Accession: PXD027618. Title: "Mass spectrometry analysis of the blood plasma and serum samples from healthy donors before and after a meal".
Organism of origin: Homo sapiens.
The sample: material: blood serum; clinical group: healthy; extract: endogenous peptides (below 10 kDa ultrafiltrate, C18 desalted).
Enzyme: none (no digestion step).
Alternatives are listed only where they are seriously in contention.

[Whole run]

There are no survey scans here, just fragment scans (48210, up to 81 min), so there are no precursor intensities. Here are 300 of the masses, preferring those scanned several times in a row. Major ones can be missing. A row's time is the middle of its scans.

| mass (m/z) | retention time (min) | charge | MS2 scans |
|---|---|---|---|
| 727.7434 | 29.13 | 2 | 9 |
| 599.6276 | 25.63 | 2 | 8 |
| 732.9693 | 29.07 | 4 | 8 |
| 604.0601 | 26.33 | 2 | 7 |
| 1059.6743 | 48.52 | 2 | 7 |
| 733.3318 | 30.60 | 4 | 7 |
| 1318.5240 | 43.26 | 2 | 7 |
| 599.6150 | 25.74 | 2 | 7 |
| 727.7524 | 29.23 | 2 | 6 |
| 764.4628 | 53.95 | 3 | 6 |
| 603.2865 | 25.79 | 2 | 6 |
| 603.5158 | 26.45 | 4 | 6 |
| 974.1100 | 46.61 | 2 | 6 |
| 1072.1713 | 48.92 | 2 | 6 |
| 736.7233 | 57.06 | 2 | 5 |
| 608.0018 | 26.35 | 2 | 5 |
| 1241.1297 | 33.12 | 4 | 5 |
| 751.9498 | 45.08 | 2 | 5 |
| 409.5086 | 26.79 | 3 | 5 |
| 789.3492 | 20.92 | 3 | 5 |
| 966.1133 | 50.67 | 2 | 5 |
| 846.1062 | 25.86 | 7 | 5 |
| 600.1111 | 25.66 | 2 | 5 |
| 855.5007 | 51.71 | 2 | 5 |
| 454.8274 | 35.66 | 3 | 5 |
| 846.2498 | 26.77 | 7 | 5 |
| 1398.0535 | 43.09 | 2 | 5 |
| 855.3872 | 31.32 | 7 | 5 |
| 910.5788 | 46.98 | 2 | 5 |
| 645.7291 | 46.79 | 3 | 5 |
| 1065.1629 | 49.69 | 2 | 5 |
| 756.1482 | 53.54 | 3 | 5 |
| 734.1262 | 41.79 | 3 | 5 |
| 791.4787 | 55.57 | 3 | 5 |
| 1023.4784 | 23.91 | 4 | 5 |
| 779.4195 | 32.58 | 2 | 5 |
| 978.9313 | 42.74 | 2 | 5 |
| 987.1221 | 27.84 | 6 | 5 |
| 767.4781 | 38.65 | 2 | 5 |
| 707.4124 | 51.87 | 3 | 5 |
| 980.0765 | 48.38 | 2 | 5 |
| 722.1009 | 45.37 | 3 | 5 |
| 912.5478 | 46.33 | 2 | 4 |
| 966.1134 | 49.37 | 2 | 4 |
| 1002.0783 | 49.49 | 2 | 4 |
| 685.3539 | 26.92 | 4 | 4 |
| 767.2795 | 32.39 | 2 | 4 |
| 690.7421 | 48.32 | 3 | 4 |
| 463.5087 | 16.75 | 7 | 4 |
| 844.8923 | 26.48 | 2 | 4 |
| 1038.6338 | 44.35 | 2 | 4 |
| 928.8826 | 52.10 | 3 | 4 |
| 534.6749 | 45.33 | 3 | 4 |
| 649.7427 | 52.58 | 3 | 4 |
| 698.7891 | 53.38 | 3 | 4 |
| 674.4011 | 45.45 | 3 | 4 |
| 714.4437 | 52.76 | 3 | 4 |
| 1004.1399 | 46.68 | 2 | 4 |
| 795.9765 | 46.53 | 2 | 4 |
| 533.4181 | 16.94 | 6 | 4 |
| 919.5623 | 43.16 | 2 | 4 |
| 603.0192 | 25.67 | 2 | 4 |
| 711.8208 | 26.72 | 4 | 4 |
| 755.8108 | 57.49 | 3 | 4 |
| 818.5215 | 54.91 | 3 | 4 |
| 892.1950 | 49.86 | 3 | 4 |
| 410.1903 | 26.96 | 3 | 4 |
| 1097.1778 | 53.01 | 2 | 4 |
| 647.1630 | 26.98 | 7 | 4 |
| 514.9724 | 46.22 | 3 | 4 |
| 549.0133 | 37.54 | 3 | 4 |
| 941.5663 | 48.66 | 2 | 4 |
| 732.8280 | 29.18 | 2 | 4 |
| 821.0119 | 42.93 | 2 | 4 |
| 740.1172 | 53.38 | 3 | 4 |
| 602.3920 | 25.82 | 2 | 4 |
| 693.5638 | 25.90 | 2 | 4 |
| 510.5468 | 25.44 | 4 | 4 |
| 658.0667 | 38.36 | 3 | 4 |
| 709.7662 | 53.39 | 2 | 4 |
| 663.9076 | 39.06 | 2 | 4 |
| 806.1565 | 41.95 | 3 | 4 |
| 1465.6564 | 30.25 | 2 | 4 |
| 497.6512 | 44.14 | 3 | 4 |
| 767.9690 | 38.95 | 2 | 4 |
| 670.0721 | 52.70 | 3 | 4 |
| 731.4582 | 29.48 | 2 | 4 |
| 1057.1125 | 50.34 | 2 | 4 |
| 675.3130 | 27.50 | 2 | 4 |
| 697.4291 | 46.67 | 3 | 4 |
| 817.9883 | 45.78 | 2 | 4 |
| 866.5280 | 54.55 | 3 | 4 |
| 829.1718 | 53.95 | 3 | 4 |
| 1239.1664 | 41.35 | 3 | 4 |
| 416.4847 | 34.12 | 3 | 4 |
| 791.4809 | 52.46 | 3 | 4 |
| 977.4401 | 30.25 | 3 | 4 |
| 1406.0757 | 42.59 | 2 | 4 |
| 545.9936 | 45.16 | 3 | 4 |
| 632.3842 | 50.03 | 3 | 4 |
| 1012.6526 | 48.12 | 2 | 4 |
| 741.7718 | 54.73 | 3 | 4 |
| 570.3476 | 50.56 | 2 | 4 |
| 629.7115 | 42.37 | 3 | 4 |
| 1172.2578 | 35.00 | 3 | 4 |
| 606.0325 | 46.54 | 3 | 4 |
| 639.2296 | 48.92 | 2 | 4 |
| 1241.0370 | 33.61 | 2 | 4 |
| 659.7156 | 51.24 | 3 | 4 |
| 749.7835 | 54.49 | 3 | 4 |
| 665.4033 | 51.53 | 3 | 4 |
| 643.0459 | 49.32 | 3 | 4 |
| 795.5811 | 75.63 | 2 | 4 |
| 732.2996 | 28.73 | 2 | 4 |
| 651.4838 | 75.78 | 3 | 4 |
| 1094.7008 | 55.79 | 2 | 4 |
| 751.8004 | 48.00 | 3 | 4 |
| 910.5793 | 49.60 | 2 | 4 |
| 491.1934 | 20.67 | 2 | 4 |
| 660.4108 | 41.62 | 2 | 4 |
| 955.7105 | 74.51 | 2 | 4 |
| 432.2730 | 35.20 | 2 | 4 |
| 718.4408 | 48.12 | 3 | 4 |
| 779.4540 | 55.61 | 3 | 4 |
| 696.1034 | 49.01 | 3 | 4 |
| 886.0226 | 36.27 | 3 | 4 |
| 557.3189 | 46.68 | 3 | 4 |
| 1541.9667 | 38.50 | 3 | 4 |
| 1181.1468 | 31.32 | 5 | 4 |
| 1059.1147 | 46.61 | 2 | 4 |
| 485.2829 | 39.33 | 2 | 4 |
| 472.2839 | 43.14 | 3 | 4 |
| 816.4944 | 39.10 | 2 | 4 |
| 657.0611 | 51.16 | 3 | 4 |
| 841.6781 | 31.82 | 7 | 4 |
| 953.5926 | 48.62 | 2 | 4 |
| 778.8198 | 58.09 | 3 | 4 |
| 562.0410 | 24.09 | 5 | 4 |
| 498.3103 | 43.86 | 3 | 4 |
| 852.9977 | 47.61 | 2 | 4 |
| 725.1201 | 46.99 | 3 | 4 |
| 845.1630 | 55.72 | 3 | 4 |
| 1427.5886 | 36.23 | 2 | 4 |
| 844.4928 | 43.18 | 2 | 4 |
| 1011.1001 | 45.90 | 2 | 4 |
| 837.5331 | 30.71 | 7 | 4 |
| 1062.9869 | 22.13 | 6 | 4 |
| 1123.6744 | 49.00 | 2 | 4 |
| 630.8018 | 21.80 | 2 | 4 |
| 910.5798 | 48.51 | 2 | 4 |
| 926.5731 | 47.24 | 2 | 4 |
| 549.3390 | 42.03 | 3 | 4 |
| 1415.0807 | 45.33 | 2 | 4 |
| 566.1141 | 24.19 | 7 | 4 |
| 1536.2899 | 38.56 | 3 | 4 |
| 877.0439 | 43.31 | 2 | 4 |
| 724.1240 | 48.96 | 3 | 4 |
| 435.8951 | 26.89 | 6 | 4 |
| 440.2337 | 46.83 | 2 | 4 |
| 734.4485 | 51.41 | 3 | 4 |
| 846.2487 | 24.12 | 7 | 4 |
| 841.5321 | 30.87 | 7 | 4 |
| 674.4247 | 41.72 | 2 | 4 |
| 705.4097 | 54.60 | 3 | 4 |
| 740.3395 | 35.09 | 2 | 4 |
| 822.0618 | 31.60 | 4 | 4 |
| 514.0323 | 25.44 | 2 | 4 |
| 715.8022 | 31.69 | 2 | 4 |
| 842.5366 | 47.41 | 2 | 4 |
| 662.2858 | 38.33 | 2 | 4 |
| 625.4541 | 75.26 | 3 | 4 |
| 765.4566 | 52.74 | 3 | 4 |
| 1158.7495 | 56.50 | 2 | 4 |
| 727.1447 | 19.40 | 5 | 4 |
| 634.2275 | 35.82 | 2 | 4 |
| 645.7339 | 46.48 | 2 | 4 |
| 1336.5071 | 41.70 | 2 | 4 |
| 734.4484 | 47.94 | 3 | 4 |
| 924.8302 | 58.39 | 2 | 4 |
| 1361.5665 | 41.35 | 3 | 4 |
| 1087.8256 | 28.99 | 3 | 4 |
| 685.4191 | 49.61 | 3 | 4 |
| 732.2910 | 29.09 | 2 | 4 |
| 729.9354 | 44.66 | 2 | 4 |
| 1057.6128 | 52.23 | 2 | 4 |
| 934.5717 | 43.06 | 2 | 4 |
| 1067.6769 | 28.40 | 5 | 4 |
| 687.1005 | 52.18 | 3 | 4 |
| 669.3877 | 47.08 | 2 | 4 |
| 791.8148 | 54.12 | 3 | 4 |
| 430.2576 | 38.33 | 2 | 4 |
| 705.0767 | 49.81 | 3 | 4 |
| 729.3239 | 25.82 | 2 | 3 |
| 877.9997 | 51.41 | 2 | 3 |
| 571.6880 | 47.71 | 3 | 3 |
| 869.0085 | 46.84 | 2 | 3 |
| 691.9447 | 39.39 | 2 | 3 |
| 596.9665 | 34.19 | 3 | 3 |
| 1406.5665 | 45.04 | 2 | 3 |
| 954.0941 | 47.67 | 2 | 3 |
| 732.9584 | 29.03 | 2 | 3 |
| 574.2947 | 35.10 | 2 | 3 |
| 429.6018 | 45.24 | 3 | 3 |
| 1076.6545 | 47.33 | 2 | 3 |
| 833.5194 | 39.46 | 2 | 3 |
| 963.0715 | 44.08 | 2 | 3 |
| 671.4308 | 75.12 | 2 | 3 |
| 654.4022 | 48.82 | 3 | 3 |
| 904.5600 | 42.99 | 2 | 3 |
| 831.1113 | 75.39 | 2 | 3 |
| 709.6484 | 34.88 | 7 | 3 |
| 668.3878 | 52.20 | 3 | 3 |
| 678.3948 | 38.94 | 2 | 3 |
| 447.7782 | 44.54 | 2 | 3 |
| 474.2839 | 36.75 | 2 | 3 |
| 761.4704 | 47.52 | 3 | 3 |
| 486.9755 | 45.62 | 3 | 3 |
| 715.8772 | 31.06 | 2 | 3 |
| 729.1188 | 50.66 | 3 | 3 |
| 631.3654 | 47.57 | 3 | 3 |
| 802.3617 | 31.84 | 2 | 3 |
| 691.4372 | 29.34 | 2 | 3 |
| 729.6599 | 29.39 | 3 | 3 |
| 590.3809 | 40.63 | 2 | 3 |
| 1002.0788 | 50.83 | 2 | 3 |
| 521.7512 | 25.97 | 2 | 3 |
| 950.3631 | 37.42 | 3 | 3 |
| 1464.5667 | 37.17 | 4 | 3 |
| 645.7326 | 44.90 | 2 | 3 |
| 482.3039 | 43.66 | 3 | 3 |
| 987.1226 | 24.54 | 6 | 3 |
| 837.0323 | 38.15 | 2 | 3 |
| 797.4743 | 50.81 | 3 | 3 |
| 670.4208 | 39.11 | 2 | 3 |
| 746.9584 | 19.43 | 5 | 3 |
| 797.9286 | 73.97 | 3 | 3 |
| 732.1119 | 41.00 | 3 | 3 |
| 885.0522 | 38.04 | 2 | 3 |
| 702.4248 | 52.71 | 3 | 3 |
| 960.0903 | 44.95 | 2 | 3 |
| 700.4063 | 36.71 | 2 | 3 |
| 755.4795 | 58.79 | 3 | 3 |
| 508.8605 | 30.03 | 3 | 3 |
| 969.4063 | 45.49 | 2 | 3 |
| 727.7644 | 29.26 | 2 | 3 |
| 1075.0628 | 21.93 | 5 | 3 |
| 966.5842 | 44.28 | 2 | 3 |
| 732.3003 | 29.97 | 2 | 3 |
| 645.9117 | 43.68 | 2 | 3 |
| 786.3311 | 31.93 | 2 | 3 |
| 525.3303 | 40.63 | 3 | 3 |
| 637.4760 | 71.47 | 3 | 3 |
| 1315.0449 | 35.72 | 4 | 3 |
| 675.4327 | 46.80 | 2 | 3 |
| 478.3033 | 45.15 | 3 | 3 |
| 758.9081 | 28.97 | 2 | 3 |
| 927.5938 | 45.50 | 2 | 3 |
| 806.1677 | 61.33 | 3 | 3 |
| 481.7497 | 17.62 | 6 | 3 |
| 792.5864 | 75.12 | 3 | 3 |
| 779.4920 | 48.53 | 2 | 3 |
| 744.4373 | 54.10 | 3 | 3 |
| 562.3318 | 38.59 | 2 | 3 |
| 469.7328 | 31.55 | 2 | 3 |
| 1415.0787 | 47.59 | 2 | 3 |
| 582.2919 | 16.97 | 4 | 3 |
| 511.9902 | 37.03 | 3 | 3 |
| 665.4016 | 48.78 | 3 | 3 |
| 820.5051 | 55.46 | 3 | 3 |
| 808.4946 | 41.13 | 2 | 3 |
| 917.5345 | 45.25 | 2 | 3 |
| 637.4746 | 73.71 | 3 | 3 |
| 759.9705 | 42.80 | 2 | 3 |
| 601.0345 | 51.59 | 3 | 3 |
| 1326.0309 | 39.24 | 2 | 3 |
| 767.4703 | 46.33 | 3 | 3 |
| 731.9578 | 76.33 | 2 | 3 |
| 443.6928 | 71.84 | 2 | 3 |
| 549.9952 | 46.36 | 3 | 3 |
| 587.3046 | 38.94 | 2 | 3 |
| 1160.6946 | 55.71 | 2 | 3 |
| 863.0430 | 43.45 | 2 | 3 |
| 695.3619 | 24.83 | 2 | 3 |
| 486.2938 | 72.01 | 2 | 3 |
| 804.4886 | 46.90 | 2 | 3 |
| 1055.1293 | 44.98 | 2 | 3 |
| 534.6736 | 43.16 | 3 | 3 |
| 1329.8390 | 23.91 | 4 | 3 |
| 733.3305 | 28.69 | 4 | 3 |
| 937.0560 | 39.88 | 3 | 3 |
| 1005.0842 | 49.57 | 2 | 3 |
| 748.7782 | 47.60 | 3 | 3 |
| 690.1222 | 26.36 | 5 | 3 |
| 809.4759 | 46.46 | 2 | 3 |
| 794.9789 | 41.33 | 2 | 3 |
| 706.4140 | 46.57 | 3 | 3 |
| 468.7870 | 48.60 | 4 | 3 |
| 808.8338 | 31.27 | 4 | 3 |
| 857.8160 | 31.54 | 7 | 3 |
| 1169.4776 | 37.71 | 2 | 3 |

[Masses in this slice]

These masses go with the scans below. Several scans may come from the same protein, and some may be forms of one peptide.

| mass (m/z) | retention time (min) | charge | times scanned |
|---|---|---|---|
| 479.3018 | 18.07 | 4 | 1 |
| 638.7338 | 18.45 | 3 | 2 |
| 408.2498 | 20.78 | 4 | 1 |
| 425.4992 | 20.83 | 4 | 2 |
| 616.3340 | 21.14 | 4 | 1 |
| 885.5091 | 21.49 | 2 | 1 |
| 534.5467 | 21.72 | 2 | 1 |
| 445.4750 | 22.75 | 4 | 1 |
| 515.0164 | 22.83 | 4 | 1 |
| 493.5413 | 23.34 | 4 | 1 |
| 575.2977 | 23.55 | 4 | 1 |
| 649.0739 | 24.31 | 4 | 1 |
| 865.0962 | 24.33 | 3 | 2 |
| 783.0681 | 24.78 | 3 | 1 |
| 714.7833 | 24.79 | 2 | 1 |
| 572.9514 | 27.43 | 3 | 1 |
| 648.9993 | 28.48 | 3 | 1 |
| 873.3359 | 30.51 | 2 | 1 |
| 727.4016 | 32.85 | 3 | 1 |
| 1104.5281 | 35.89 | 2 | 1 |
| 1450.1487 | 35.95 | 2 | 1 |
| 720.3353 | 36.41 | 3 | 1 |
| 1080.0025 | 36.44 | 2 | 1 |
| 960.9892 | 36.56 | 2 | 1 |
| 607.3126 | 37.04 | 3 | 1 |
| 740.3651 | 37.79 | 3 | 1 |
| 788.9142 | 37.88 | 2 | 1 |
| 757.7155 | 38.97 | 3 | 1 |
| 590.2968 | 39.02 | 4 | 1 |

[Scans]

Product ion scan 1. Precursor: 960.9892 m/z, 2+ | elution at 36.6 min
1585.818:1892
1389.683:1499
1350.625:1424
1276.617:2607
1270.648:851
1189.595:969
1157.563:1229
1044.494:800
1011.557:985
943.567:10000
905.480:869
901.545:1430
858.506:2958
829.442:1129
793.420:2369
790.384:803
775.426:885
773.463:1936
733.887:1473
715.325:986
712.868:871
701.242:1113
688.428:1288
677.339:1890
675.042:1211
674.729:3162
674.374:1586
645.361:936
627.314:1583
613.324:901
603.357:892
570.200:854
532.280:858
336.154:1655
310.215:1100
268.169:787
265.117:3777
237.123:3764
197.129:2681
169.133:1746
What each peak is: {"y5": 627.314, "y6 +Y": 790.384, "y10": 1189.595, "y11 +S": 1276.617, "y12 +I": 1389.683, "y14 +PV": 1585.818, "y14++": 793.420, "b2 +TY": 265.117, "b3 +A": 336.154, "b5 +PV": 532.280, "b6 +I": 645.361, "a2": 237.123, "PVI internal": 310.215}
Candidate: TYAPVISAEKAYHEQLT
Confidence in the match: 90%

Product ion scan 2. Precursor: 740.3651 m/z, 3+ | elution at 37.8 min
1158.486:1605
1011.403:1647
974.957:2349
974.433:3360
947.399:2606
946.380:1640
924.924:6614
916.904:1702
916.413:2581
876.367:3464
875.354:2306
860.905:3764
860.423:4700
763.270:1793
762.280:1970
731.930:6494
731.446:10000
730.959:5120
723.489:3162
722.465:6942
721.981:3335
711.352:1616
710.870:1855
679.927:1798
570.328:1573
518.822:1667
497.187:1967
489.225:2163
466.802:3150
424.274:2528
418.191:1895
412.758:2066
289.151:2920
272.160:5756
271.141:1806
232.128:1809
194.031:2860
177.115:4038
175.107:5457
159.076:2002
What each peak is: {"y17++": 860.423, "y18++ +E": 924.924, "y21+++ +ALV": 711.352, "b2 +SA": 159.076, "b3 +L": 272.160, "y18-NH3++": 916.413}
Candidate: SALVEGEIAEEAAEKATSRGSN
Confidence in the match: 60%

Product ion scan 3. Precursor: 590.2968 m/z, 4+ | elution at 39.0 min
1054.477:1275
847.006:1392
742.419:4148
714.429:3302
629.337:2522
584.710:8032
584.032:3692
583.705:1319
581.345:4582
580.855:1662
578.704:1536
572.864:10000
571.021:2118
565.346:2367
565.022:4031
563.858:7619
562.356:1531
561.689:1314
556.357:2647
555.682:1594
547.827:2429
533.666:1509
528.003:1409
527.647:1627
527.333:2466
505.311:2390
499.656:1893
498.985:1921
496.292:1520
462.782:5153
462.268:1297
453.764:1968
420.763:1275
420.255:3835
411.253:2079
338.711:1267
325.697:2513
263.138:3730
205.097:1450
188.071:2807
What each peak is: {"y2 +PF": 263.138, "y9": 1054.477, "b6": 629.337, "b7 +L": 742.419, "a7": 714.429}
Candidate: SSRQLGLPGPPDVPDHAAYHPF
Confidence in the match: 60%

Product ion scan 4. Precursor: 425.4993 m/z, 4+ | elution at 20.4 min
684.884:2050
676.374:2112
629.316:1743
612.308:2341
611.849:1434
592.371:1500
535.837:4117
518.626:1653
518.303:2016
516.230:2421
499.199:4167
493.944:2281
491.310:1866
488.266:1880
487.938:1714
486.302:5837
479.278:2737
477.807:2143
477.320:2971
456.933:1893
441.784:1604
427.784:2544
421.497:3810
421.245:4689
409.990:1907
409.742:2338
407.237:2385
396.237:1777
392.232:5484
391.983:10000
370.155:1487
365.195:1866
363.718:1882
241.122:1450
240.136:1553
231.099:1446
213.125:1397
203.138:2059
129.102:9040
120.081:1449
What each peak is: {"y2 +LA": 203.138, "y8++": 486.302, "y9++ +V": 535.837, "y10++ +L": 592.371, "b4": 516.230, "b5 +L": 629.316, "b11++": 684.884, "b11+++": 456.933, "y6-H2O++": 363.718, "b2-H2O": 240.136, "b2-NH3": 241.122, "b3-NH3": 370.155, "b4-NH3": 499.199, "b10-H2O++": 611.849, "b11-NH3++": 676.374, "prec-NH3++++": 421.245, "prec-NH3++++ 13C": 421.497}
Candidate: KEEELVKVREKQLA
Confidence in the match: 90%

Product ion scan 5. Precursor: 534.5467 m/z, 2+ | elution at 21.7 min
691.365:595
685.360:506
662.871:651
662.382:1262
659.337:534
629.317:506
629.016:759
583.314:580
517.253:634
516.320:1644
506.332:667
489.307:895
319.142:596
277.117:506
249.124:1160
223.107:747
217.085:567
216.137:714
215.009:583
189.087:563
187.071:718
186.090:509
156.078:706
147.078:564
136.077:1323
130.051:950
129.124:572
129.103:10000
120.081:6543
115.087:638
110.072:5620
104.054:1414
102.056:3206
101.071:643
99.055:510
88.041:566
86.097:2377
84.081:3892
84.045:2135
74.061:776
What each peak is: no assignments
Candidate: unidentified

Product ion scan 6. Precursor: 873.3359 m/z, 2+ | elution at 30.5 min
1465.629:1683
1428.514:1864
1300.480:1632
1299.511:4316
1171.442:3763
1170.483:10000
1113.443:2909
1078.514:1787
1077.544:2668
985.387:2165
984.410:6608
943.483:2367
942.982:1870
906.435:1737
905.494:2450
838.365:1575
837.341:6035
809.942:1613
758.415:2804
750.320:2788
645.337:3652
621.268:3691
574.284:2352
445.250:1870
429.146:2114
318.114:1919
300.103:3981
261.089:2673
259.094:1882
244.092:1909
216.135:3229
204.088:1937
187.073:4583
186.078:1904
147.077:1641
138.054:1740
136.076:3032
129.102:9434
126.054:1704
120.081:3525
What each peak is: {"y5": 621.268, "y6 +E": 750.320, "y7 +S": 837.341, "y8 +F": 984.410, "y9 +E": 1113.443, "y10 +G": 1170.483, "y11 +E": 1299.511, "b2 +EG": 187.073, "b3 +M": 318.114, "b3-H2O": 300.103, "b4-H2O": 429.146, "EE internal": 259.094, "ME internal": 261.089, "immonium F": 120.081}
Candidate: EGMEEGEFSEAREDM
Confidence in the match: 99%

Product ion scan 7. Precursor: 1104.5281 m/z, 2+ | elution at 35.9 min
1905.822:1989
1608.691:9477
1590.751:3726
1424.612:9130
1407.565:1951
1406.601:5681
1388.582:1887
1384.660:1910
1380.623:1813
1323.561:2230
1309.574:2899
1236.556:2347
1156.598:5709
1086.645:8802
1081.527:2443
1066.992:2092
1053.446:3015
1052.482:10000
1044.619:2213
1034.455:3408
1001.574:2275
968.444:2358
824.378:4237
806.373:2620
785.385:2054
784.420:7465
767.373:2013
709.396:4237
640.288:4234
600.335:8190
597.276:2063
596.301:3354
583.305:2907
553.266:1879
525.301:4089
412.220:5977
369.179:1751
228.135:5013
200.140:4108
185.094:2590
What each peak is: {"y6": 600.335, "y8 +PS": 784.420, "y12": 1156.598, "y14 +PM": 1384.660, "b3 +(pyro)-QEK": 369.179, "b5 +PS": 553.266, "b6 +S": 640.288, "b8 +PS": 824.378, "b10 +PM": 1052.482, "b12 +PS": 1236.556, "b14 +ST": 1424.612, "b16 +PS": 1608.691, "b21++": 1066.992, "y6-NH3": 583.305, "b8-H2O": 806.373, "b10-H2O": 1034.455, "b14-H2O": 1406.601, "PS internal": 185.094, "LN-CO internal": 200.140, "LN internal": 228.135, "PSLN internal": 412.220, "PSLNL internal": 525.301, "PSPSLN internal": 596.301}
Candidate: (pyro)-QEKPSSPSPMPSSTPSPSLNLG
Confidence in the match: 90%

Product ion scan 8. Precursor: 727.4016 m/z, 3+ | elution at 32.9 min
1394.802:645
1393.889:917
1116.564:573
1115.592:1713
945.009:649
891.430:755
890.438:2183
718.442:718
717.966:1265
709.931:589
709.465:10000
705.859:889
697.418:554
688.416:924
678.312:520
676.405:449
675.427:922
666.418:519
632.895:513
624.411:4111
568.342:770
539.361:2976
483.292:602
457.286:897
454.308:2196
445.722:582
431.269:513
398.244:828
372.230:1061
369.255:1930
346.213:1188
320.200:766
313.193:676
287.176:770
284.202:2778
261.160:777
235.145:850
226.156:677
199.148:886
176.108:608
What each peak is: {"y8": 890.438, "y8++": 445.722, "y10 +PK": 1115.592, "y17++": 945.009}
Candidate: KYYLQGAKIPKPEASFSPR
Confidence in the match: 60%

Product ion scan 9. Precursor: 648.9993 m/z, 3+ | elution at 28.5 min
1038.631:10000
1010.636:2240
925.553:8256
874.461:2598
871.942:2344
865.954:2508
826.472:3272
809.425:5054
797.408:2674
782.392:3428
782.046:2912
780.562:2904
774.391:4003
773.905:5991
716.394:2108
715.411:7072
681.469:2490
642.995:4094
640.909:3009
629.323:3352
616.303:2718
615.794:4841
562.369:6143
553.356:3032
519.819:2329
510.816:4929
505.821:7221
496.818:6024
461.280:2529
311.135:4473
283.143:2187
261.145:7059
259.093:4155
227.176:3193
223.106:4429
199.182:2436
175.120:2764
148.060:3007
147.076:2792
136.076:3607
What each peak is: {"y1 +R": 175.120, "y7": 715.411, "b4": 311.135, "b12++": 615.794, "y14-NH3++": 773.905, "y15-NH3++": 809.425, "a4": 283.143, "prec-H2O+++": 642.995}
Candidate: (pyro)-QAGAAGSRMNFRPGVLSSR
Confidence in the match: 60%

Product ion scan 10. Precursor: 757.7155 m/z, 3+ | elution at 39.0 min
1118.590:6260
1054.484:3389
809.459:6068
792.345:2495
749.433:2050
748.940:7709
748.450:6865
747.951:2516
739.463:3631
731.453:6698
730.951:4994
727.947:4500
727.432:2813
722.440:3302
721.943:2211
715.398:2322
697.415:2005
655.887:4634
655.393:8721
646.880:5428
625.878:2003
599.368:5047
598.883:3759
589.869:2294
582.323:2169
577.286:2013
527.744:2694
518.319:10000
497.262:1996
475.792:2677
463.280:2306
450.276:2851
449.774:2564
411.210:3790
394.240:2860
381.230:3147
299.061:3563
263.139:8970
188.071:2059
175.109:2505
What each peak is: {"y2 +PF": 263.139, "y9": 1054.484, "y9++": 527.744, "b6": 655.393, "b8 +PG": 809.459, "b11 +PPD": 1118.590}
Candidate: SRQLGLPGPPDVPDHAAYHPF
Confidence in the match: 90%

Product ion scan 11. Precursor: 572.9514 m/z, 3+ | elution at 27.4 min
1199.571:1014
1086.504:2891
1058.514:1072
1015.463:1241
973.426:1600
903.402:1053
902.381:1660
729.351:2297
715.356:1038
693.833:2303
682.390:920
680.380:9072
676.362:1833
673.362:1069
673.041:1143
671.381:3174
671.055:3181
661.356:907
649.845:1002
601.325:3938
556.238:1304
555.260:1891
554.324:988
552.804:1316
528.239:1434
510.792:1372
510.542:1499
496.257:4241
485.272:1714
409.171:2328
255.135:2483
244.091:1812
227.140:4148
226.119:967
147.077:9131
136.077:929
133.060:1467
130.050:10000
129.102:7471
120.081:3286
What each peak is: {"y1 +Q": 147.077, "y6": 673.362, "y8 +DD": 903.402, "b2 +DQ": 244.091, "b4 +KL": 485.272, "b12++": 693.833, "b13++ +A": 729.351, "y1-NH3": 130.050}
Candidate: DQKLSELDDRADALQ
Confidence in the match: 99%

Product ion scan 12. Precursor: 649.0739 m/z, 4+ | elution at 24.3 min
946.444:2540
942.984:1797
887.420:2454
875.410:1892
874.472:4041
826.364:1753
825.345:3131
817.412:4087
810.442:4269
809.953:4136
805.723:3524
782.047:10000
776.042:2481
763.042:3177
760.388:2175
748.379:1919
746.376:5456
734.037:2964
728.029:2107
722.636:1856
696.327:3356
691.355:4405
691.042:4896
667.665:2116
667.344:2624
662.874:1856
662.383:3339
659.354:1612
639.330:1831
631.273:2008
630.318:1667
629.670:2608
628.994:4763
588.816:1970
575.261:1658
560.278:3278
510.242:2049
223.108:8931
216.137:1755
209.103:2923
What each peak is: {"y4": 560.278, "y5 +V": 659.354, "y6 +S": 746.376, "y7 +A": 817.412, "y8 +E": 946.444, "b2 +AH": 209.103, "b10++": 588.816, "b11++ +T": 639.330, "b13++ +NQ": 760.388, "b11-H2O++": 630.318}
Candidate: AHLQDVNRELTNQQEASVERQQ
Confidence in the match: 90%

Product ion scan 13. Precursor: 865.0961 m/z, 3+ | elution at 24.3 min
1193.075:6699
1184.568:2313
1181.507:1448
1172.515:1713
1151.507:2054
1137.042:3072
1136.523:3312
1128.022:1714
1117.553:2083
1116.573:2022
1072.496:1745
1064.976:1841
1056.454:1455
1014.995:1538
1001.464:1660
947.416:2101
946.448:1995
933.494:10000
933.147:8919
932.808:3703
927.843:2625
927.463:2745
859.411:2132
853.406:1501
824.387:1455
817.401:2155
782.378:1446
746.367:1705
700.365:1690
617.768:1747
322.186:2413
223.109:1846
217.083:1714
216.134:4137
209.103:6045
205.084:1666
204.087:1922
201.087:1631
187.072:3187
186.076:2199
The same neutral mass as scan 12, at another charge and at about the same time. The peaks in common include scan 12's b2, y6, y7 and y8.
What each peak is: {"y6": 746.367, "y7 +A": 817.401, "y8 +E": 946.448, "y17++": 1014.995, "y18++ +D": 1072.496, "y19++ +Q": 1136.523, "y20++ +L": 1193.075, "b2 +AH": 209.103, "b3 +L": 322.186, "y10-H2O": 1184.568, "y19-NH3++": 1128.022, "prec-NH3+++": 859.411}
Candidate: AHLQDVNRELTNQQEASVERQQ
Confidence in the match: 90%

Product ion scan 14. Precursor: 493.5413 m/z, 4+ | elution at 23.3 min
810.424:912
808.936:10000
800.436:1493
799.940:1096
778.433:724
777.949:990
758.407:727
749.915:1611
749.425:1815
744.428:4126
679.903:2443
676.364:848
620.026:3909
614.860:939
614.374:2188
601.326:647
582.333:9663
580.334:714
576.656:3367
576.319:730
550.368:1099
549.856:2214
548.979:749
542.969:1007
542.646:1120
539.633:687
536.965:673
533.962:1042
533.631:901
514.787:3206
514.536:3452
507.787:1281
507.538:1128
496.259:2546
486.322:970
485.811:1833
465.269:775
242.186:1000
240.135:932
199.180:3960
What each peak is: {"y8++": 485.811, "y9++ +K": 549.856, "y10++ +E": 614.374, "y11++ +M": 679.903, "y12++ +E": 744.428, "y13++ +E": 808.936, "y13+++": 539.633, "y14+++ +K": 582.333, "y15+++ +L": 620.026, "y15++++": 465.269, "b10++": 601.326, "y13-H2O++": 799.940, "y13-NH3++": 800.436, "a2": 199.180, "LK internal": 242.186}
Candidate: ILKEEMEKSLPIRRKT
Confidence in the match: 99%

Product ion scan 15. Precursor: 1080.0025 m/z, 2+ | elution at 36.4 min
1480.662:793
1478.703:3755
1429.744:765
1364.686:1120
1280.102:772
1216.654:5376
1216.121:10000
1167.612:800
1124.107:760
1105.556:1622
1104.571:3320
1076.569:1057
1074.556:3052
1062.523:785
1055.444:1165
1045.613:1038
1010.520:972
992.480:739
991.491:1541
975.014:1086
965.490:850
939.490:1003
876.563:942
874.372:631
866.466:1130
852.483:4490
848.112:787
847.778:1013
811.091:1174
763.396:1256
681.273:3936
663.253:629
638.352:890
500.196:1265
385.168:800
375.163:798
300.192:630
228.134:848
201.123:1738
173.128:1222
What each peak is: {"y6": 681.273, "y9 +PYN": 1055.444, "b8": 991.491, "b9 +L": 1104.571, "b11 +PY": 1364.686, "b12 +N": 1478.703, "y6-H2O": 663.253, "a9": 1076.569, "PATDD internal": 500.196}
Candidate: RVKEEGYELPYNPATDDY
Confidence in the match: 60%

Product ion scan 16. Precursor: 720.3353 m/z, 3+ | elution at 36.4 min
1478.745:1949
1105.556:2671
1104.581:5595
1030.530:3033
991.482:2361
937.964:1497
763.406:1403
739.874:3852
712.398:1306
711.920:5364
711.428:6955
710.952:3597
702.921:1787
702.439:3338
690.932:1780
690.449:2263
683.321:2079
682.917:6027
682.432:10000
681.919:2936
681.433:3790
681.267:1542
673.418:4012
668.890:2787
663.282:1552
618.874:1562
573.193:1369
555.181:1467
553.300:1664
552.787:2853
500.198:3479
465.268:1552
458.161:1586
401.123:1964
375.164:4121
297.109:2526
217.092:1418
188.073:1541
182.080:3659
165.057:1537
What each peak is: {"y1 +Y": 182.080, "y2 +D": 297.109, "y6": 681.267, "b8": 991.482, "b9 +L": 1104.581, "b9++": 552.787, "b12 +PYN": 1478.745, "b12++": 739.874, "PYN internal": 375.164, "PATDD internal": 500.198}
Candidate: RVKEEGYELPYNPATDDY
Confidence in the match: 90%

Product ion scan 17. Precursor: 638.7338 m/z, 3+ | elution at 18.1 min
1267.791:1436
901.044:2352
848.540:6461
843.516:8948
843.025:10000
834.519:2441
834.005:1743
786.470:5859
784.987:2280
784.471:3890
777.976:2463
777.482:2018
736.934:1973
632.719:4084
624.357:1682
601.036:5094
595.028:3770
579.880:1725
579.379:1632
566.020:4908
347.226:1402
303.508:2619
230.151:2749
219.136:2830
What each peak is: {"y2 +SL": 219.136, "y3 +K": 347.226, "y9++": 579.379, "y13++": 786.470, "y14++ +I": 843.025, "b2 +TK": 230.151, "b13++": 784.471, "b14++ +K": 848.540, "y13-H2O++": 777.482, "y13-NH3++": 777.976, "y14-H2O++": 834.005, "y14-NH3++": 834.519, "prec-H2O+++": 632.719, "y9++ 13C": 579.880}
Candidate: TKIVSVERREKIKKSL
Confidence in the match: 90%

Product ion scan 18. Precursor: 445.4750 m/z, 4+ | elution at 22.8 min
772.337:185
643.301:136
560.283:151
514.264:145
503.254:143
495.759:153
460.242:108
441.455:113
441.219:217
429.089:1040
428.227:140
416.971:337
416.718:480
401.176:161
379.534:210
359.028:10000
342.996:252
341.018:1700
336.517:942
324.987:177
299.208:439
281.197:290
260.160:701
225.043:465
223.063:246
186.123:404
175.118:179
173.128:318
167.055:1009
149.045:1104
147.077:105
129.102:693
What each peak is: {"y1 +R": 175.118, "y7+++": 336.517, "y8+++ +E": 379.534, "y10+++ +LE": 460.242, "y11+++ +E": 503.254, "y12++++ +R": 416.718, "b3 +DRE": 401.176, "b4 +L": 514.264, "b5 +E": 643.301, "b6 +E": 772.337, "y7-NH3++": 495.759, "y8-NH3++": 560.283, "prec-NH3++++": 441.219, "y12++++ 13C": 416.971}
Candidate: DRELEEYRREVER
Confidence in the match: 90%

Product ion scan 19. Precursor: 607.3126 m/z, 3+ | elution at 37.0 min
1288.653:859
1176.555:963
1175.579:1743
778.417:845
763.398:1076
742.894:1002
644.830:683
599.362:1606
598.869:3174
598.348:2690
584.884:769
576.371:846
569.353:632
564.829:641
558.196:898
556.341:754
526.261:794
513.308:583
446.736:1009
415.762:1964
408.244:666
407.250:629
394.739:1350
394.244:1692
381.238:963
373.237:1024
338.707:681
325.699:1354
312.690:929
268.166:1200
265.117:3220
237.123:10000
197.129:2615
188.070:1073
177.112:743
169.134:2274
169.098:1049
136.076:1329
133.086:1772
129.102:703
Relative to scan 1, the neutral mass is about 101.05 Da lighter. The peaks in common include scan 1's b2. Moved by the same mass, divided by the ion's charge: that scan's y5 to 526.261 (y4 here), y11 to 1175.579 (y10 here), y12 to 1288.653 (y11 here), y14++ to 742.894 (y13++ here).
What each peak is: {"y4": 526.261, "y10": 1175.579, "y11 +I": 1288.653, "y11++": 644.830, "y13++ +PV": 742.894, "y14++ +A": 778.417, "b2 +TY": 265.117, "a2": 237.123, "APV internal": 268.166, "immonium Y": 136.076}
Candidate: TYAPVISAEKAYHEQL
Confidence in the match: 90%

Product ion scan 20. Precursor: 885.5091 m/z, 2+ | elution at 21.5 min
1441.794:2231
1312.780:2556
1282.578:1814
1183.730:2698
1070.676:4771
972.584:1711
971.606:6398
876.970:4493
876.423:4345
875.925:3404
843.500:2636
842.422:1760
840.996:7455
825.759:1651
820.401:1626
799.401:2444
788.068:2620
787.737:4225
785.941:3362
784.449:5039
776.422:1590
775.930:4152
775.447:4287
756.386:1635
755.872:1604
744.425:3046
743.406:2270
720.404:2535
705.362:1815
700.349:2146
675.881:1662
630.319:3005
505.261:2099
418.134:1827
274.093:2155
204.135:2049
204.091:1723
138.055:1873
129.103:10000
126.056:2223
What each peak is: {"y6": 744.425, "y7 +V": 843.500, "y8 +K": 971.606, "y9 +V": 1070.676, "y10 +L": 1183.730, "y11 +E": 1312.780, "y13++ +EE": 785.941, "b6": 700.349, "b12++": 720.404, "b13++ +Q": 784.449, "b14++ +L": 840.996, "b13-H2O++": 775.447, "b13-NH3++": 775.930}
Candidate: AKEEELVKVREKQLA
Confidence in the match: 98%

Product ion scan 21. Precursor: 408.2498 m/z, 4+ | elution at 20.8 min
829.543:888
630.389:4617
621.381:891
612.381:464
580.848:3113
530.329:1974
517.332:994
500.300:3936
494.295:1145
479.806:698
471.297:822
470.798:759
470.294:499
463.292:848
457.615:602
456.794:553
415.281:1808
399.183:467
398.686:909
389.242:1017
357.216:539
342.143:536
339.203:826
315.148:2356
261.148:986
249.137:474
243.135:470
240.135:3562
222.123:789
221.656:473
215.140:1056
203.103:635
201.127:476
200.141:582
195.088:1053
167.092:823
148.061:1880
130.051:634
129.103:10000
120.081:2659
What each peak is: {"y1 +E": 148.061, "y2 +L": 261.148, "y3 +K": 389.242, "y4 +K": 517.332, "y7 +AKL": 829.543, "y7++": 415.281, "y8++ +E": 479.806, "y9++ +T": 530.329, "y10++ +T": 580.848, "y11++ +V": 630.389, "y12+++ +K": 463.292, "b2 +LE": 243.135, "b4 +KV": 470.294, "b11++": 621.381, "y1-H2O": 130.051, "y4-NH3": 500.300, "y8-H2O++": 470.798, "y8-NH3++": 471.297, "b11-H2O++": 612.381, "a2": 215.140, "AK internal": 200.141, "TT internal": 203.103, "EKV-H2O internal": 339.203, "EKV internal": 357.216}
Candidate: LEKVTTEAKLKKLE
Confidence in the match: 99%

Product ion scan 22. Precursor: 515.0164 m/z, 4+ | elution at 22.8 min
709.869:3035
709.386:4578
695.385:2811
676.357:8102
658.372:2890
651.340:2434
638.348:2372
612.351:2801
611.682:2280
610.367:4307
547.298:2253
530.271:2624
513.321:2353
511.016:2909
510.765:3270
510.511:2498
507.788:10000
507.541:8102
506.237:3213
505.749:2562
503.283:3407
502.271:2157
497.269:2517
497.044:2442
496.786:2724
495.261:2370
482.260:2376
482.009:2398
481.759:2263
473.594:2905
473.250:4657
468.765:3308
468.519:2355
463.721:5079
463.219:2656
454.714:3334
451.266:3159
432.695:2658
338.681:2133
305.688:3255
What each peak is: {"y5": 495.261, "b4": 530.271, "b5 +K": 658.372, "b16+++": 651.340, "prec-H2O++++": 510.511, "prec-NH3++++": 510.765, "prec-NH3++++ 13C": 511.016}
Candidate: (pyro)-QVRYKEEFEKNKGKGFS
Confidence in the match: 90%

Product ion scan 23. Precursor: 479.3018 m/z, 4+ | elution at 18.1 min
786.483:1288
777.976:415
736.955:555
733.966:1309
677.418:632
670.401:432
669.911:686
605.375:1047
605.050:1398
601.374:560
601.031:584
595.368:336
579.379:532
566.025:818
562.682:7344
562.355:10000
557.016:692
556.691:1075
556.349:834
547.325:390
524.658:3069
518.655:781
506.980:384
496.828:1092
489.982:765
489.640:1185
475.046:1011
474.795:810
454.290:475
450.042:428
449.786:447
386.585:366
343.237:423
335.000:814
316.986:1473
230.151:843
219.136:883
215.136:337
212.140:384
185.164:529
Same neutral mass as scan 17, at another charge and at about the same time. The peaks in common include that scan's b2, y2, y9++ and y13++.
What each peak is: {"y2 +SL": 219.136, "y9++": 579.379, "y9+++": 386.585, "y12++ +SVE": 736.955, "y13++ +V": 786.483, "y13+++": 524.658, "y14+++ +I": 562.355, "y15+++ +K": 605.050, "b2 +TK": 230.151, "b3 +I": 343.237, "b14+++": 566.025, "y13-NH3++": 777.976, "b2-H2O": 212.140, "prec-H2O++++": 474.795, "prec-NH3++++": 475.046}
Candidate: TKIVSVERREKIKKSL
Confidence in the match: 90%

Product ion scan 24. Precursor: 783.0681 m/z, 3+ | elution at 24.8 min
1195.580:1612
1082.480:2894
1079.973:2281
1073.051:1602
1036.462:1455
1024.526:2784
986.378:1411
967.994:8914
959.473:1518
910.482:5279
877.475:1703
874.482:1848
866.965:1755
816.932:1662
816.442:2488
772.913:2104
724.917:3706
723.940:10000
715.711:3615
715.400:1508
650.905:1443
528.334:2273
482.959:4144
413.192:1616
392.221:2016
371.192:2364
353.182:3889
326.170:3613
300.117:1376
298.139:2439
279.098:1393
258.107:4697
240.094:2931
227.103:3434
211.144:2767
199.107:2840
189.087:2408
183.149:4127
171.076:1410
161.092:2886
What each peak is: {"y15++": 816.442, "y16++ +T": 866.965, "y17++ +S": 910.482, "y18++ +D": 967.994, "y19++ +L": 1024.526, "y20+++ +P": 715.711, "b3 +SDP": 300.117, "y18-NH3++": 959.473, "AGE-H2O internal": 240.094, "AGE internal": 258.107, "DPL internal": 326.170}
Candidate: SDPLDSTSAQAGEGVQRKKPLY
Confidence in the match: 90%

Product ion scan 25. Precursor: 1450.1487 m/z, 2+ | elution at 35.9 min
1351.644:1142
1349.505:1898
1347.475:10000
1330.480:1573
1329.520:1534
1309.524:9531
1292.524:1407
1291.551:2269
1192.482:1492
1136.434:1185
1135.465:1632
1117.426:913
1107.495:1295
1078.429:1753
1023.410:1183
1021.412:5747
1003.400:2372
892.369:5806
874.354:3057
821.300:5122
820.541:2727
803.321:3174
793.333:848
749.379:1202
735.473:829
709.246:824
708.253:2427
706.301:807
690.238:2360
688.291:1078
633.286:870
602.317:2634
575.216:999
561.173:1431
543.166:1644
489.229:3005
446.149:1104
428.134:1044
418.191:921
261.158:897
What each peak is: no assignments
Candidate: none found

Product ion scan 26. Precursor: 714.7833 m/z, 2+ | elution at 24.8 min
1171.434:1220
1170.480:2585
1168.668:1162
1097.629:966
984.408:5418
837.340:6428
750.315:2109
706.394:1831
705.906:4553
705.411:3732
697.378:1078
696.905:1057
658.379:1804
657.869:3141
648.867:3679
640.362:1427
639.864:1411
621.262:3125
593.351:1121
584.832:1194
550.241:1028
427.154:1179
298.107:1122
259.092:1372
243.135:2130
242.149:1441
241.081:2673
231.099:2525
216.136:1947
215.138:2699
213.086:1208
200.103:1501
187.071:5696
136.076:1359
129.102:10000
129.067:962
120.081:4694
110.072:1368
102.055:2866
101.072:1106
Compared with scan 6, the neutral mass is about 317.11 Da lighter. Shared peaks include that scan's y5, y6, y7, y8 and y10.
What each peak is: {"y5": 621.262, "y6 +E": 750.315, "y7 +S": 837.340, "y8 +F": 984.408, "y10 +GE": 1170.480, "b2 +EE": 259.092, "b2-H2O": 241.081, "b3-H2O": 298.107, "b4-H2O": 427.154, "a1": 102.055, "a2": 231.099, "immonium F": 120.081}
Candidate: EEGEFSEAREDM
Confidence in the match: 90%

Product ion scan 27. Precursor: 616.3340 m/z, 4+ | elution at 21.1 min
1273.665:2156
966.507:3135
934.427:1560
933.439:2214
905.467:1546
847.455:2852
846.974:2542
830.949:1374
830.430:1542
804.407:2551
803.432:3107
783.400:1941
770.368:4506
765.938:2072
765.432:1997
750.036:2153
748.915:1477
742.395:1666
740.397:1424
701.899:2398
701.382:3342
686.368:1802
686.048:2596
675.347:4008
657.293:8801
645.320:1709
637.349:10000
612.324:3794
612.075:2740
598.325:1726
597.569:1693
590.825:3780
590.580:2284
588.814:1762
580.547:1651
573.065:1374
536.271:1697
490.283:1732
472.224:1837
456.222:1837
What each peak is: {"y6": 675.347, "y7 +K": 803.432, "y8 +Y": 966.507, "y10++ +PI": 588.814, "y11 +P": 1273.665, "y11++": 637.349, "y13++ +KK": 765.432, "y14++ +Y": 846.974, "y19+++": 740.397, "b4": 456.222, "b6 +SN": 657.293, "b7 +I": 770.368, "b8 +Y": 933.439, "b13++": 748.915, "b14++ +Y": 830.430, "prec-NH3++++": 612.075, "prec-NH3++++ 13C": 612.324, "y13++ 13C": 765.938}
Candidate: SRPDSNIYKKPPIYKQRESVG
Confidence in the match: 99%

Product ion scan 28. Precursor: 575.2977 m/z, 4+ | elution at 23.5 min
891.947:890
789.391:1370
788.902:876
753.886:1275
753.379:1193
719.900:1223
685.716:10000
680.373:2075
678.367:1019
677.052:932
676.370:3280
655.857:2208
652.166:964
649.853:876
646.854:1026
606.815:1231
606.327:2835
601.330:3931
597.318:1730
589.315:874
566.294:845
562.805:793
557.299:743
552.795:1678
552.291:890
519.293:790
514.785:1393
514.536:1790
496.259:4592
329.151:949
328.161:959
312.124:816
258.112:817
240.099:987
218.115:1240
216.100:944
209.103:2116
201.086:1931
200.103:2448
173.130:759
What each peak is: {"y2 +QA": 218.115, "b2 +HA": 209.103, "b10++": 519.293, "b11++ +S": 562.805, "b12++ +S": 606.327, "b13++ +V": 655.857, "b14++ +Q": 719.900, "b16+++ +ES": 552.291, "b17++ +Q": 891.947, "y2-H2O": 200.103, "y2-NH3": 201.086, "y3-H2O": 328.161, "y3-NH3": 329.151, "b12-H2O++": 597.318, "b13-H2O++": 646.854}
Candidate: HATKTAKDALSSVQESQVAQQA
Confidence in the match: 90%

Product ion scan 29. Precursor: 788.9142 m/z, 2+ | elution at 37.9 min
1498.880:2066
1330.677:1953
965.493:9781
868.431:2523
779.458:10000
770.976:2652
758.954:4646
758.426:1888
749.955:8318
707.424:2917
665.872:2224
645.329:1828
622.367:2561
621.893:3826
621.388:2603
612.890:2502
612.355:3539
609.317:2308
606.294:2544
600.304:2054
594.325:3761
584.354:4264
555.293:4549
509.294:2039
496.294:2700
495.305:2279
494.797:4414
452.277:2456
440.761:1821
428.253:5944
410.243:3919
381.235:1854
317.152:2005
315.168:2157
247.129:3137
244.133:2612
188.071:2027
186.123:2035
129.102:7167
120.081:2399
What each peak is: {"y2 +LD": 247.129, "y8": 868.431, "y9 +P": 965.493, "b3 +EGK": 315.168, "b4 +L": 428.253, "b12++": 609.317, "b13 +L": 1330.677, "b4-H2O": 410.243, "b6-H2O": 594.325, "b12-H2O++": 600.304}
Candidate: EGKLPSPPGPQELLD
Confidence in the match: 90%

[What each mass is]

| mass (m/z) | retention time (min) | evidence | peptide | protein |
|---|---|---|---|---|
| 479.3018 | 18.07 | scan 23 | TKIVSVERREKIKKSL | CAVIN2 |
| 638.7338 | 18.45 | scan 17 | TKIVSVERREKIKKSL | CAVIN2 |
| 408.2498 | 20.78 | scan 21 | LEKVTTEAKLKKLE | MYH9 |
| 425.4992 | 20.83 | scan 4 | KEEELVKVREKQLA | MYH9 |
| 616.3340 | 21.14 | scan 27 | SRPDSNIYKKPPIYKQRESVG | DMTN |
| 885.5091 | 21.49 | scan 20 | AKEEELVKVREKQLA | MYH9 |
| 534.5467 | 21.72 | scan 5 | unknown | - |
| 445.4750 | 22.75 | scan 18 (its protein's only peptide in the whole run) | DRELEEYRREVER | ADD1 (rests on one peptide) |
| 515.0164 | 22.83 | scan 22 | (pyro)-QVRYKEEFEKNKGKGFS | LASP1 |
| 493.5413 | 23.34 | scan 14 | ILKEEMEKSLPIRRKT | DMTN |
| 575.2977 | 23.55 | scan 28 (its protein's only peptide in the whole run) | HATKTAKDALSSVQESQVAQQA | APOC3 (rests on one peptide) |
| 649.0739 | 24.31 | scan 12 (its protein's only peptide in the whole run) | AHLQDVNRELTNQQEASVERQQ | DCTN1 (rests on one peptide) |
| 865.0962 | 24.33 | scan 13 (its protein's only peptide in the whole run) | AHLQDVNRELTNQQEASVERQQ | DCTN1 (rests on one peptide) |
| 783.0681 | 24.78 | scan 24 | SDPLDSTSAQAGEGVQRKKPLY | DOK1 |
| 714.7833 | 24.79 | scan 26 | EEGEFSEAREDM | TUBA1C (or a close relative) |
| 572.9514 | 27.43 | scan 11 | DQKLSELDDRADALQ | VAMP1 (or a close relative) |
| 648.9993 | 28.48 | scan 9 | (pyro)-QAGAAGSRMNFRPGVLSSR (uncertain) | ITIH4, if the peptide is right |
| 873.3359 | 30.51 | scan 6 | EGMEEGEFSEAREDM | TUBA1C (or a close relative) |
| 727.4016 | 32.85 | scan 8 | KYYLQGAKIPKPEASFSPR (uncertain) | ITIH4, if the peptide is right |
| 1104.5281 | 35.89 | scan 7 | (pyro)-QEKPSSPSPMPSSTPSPSLNLG | CAVIN2 |
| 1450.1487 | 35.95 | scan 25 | unknown | - |
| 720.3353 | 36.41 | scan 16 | RVKEEGYELPYNPATDDY | DOK1 |
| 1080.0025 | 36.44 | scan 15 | RVKEEGYELPYNPATDDY (uncertain) | DOK1, if the peptide is right |
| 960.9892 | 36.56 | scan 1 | TYAPVISAEKAYHEQLT | TUBA1C |
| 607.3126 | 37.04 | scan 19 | TYAPVISAEKAYHEQL | TUBA1C (or a close relative) |
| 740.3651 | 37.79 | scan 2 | SALVEGEIAEEAAEKATSRGSN (uncertain) | CAVIN2, if the peptide is right |
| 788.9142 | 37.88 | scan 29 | EGKLPSPPGPQELLD | DOK1 |
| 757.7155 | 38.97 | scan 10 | SRQLGLPGPPDVPDHAAYHPF | ITIH4 |
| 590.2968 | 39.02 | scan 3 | SSRQLGLPGPPDVPDHAAYHPF (uncertain) | ITIH4, if the peptide is right |

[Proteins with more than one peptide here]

- Scans 1, 6, 19 and 26: 4 peptides of Tubulin alpha-1C chain (TUBA1C, Q9BQE3). These scans cover residues 271-287 and 411-425 of its 449 residues. 3 of the peptides could also come from a close relative.
- Scans 4, 20 and 21: 3 peptides of Myosin-9 (MYH9, P35579). These scans cover residues 849-863 and 964-977 of its 1960 residues.
- Scans 7, 17 and 23: 2 peptides of Caveolae-associated protein 2 (CAVIN2, O95810). These scans cover residues 20-41 and 260-275 of its 425 residues. Scan 2 may belong here too.
- Scans 14 and 27: 2 peptides of Dematin (DMTN, Q08495). These scans cover residues 134-154 and 252-267 of its 405 residues.
- Scans 16, 24 and 29: 3 peptides of Docking protein 1 (DOK1, Q99704). These scans cover residues 276-290, 316-337 and 392-409 of its 481 residues. Scan 15 may belong here too.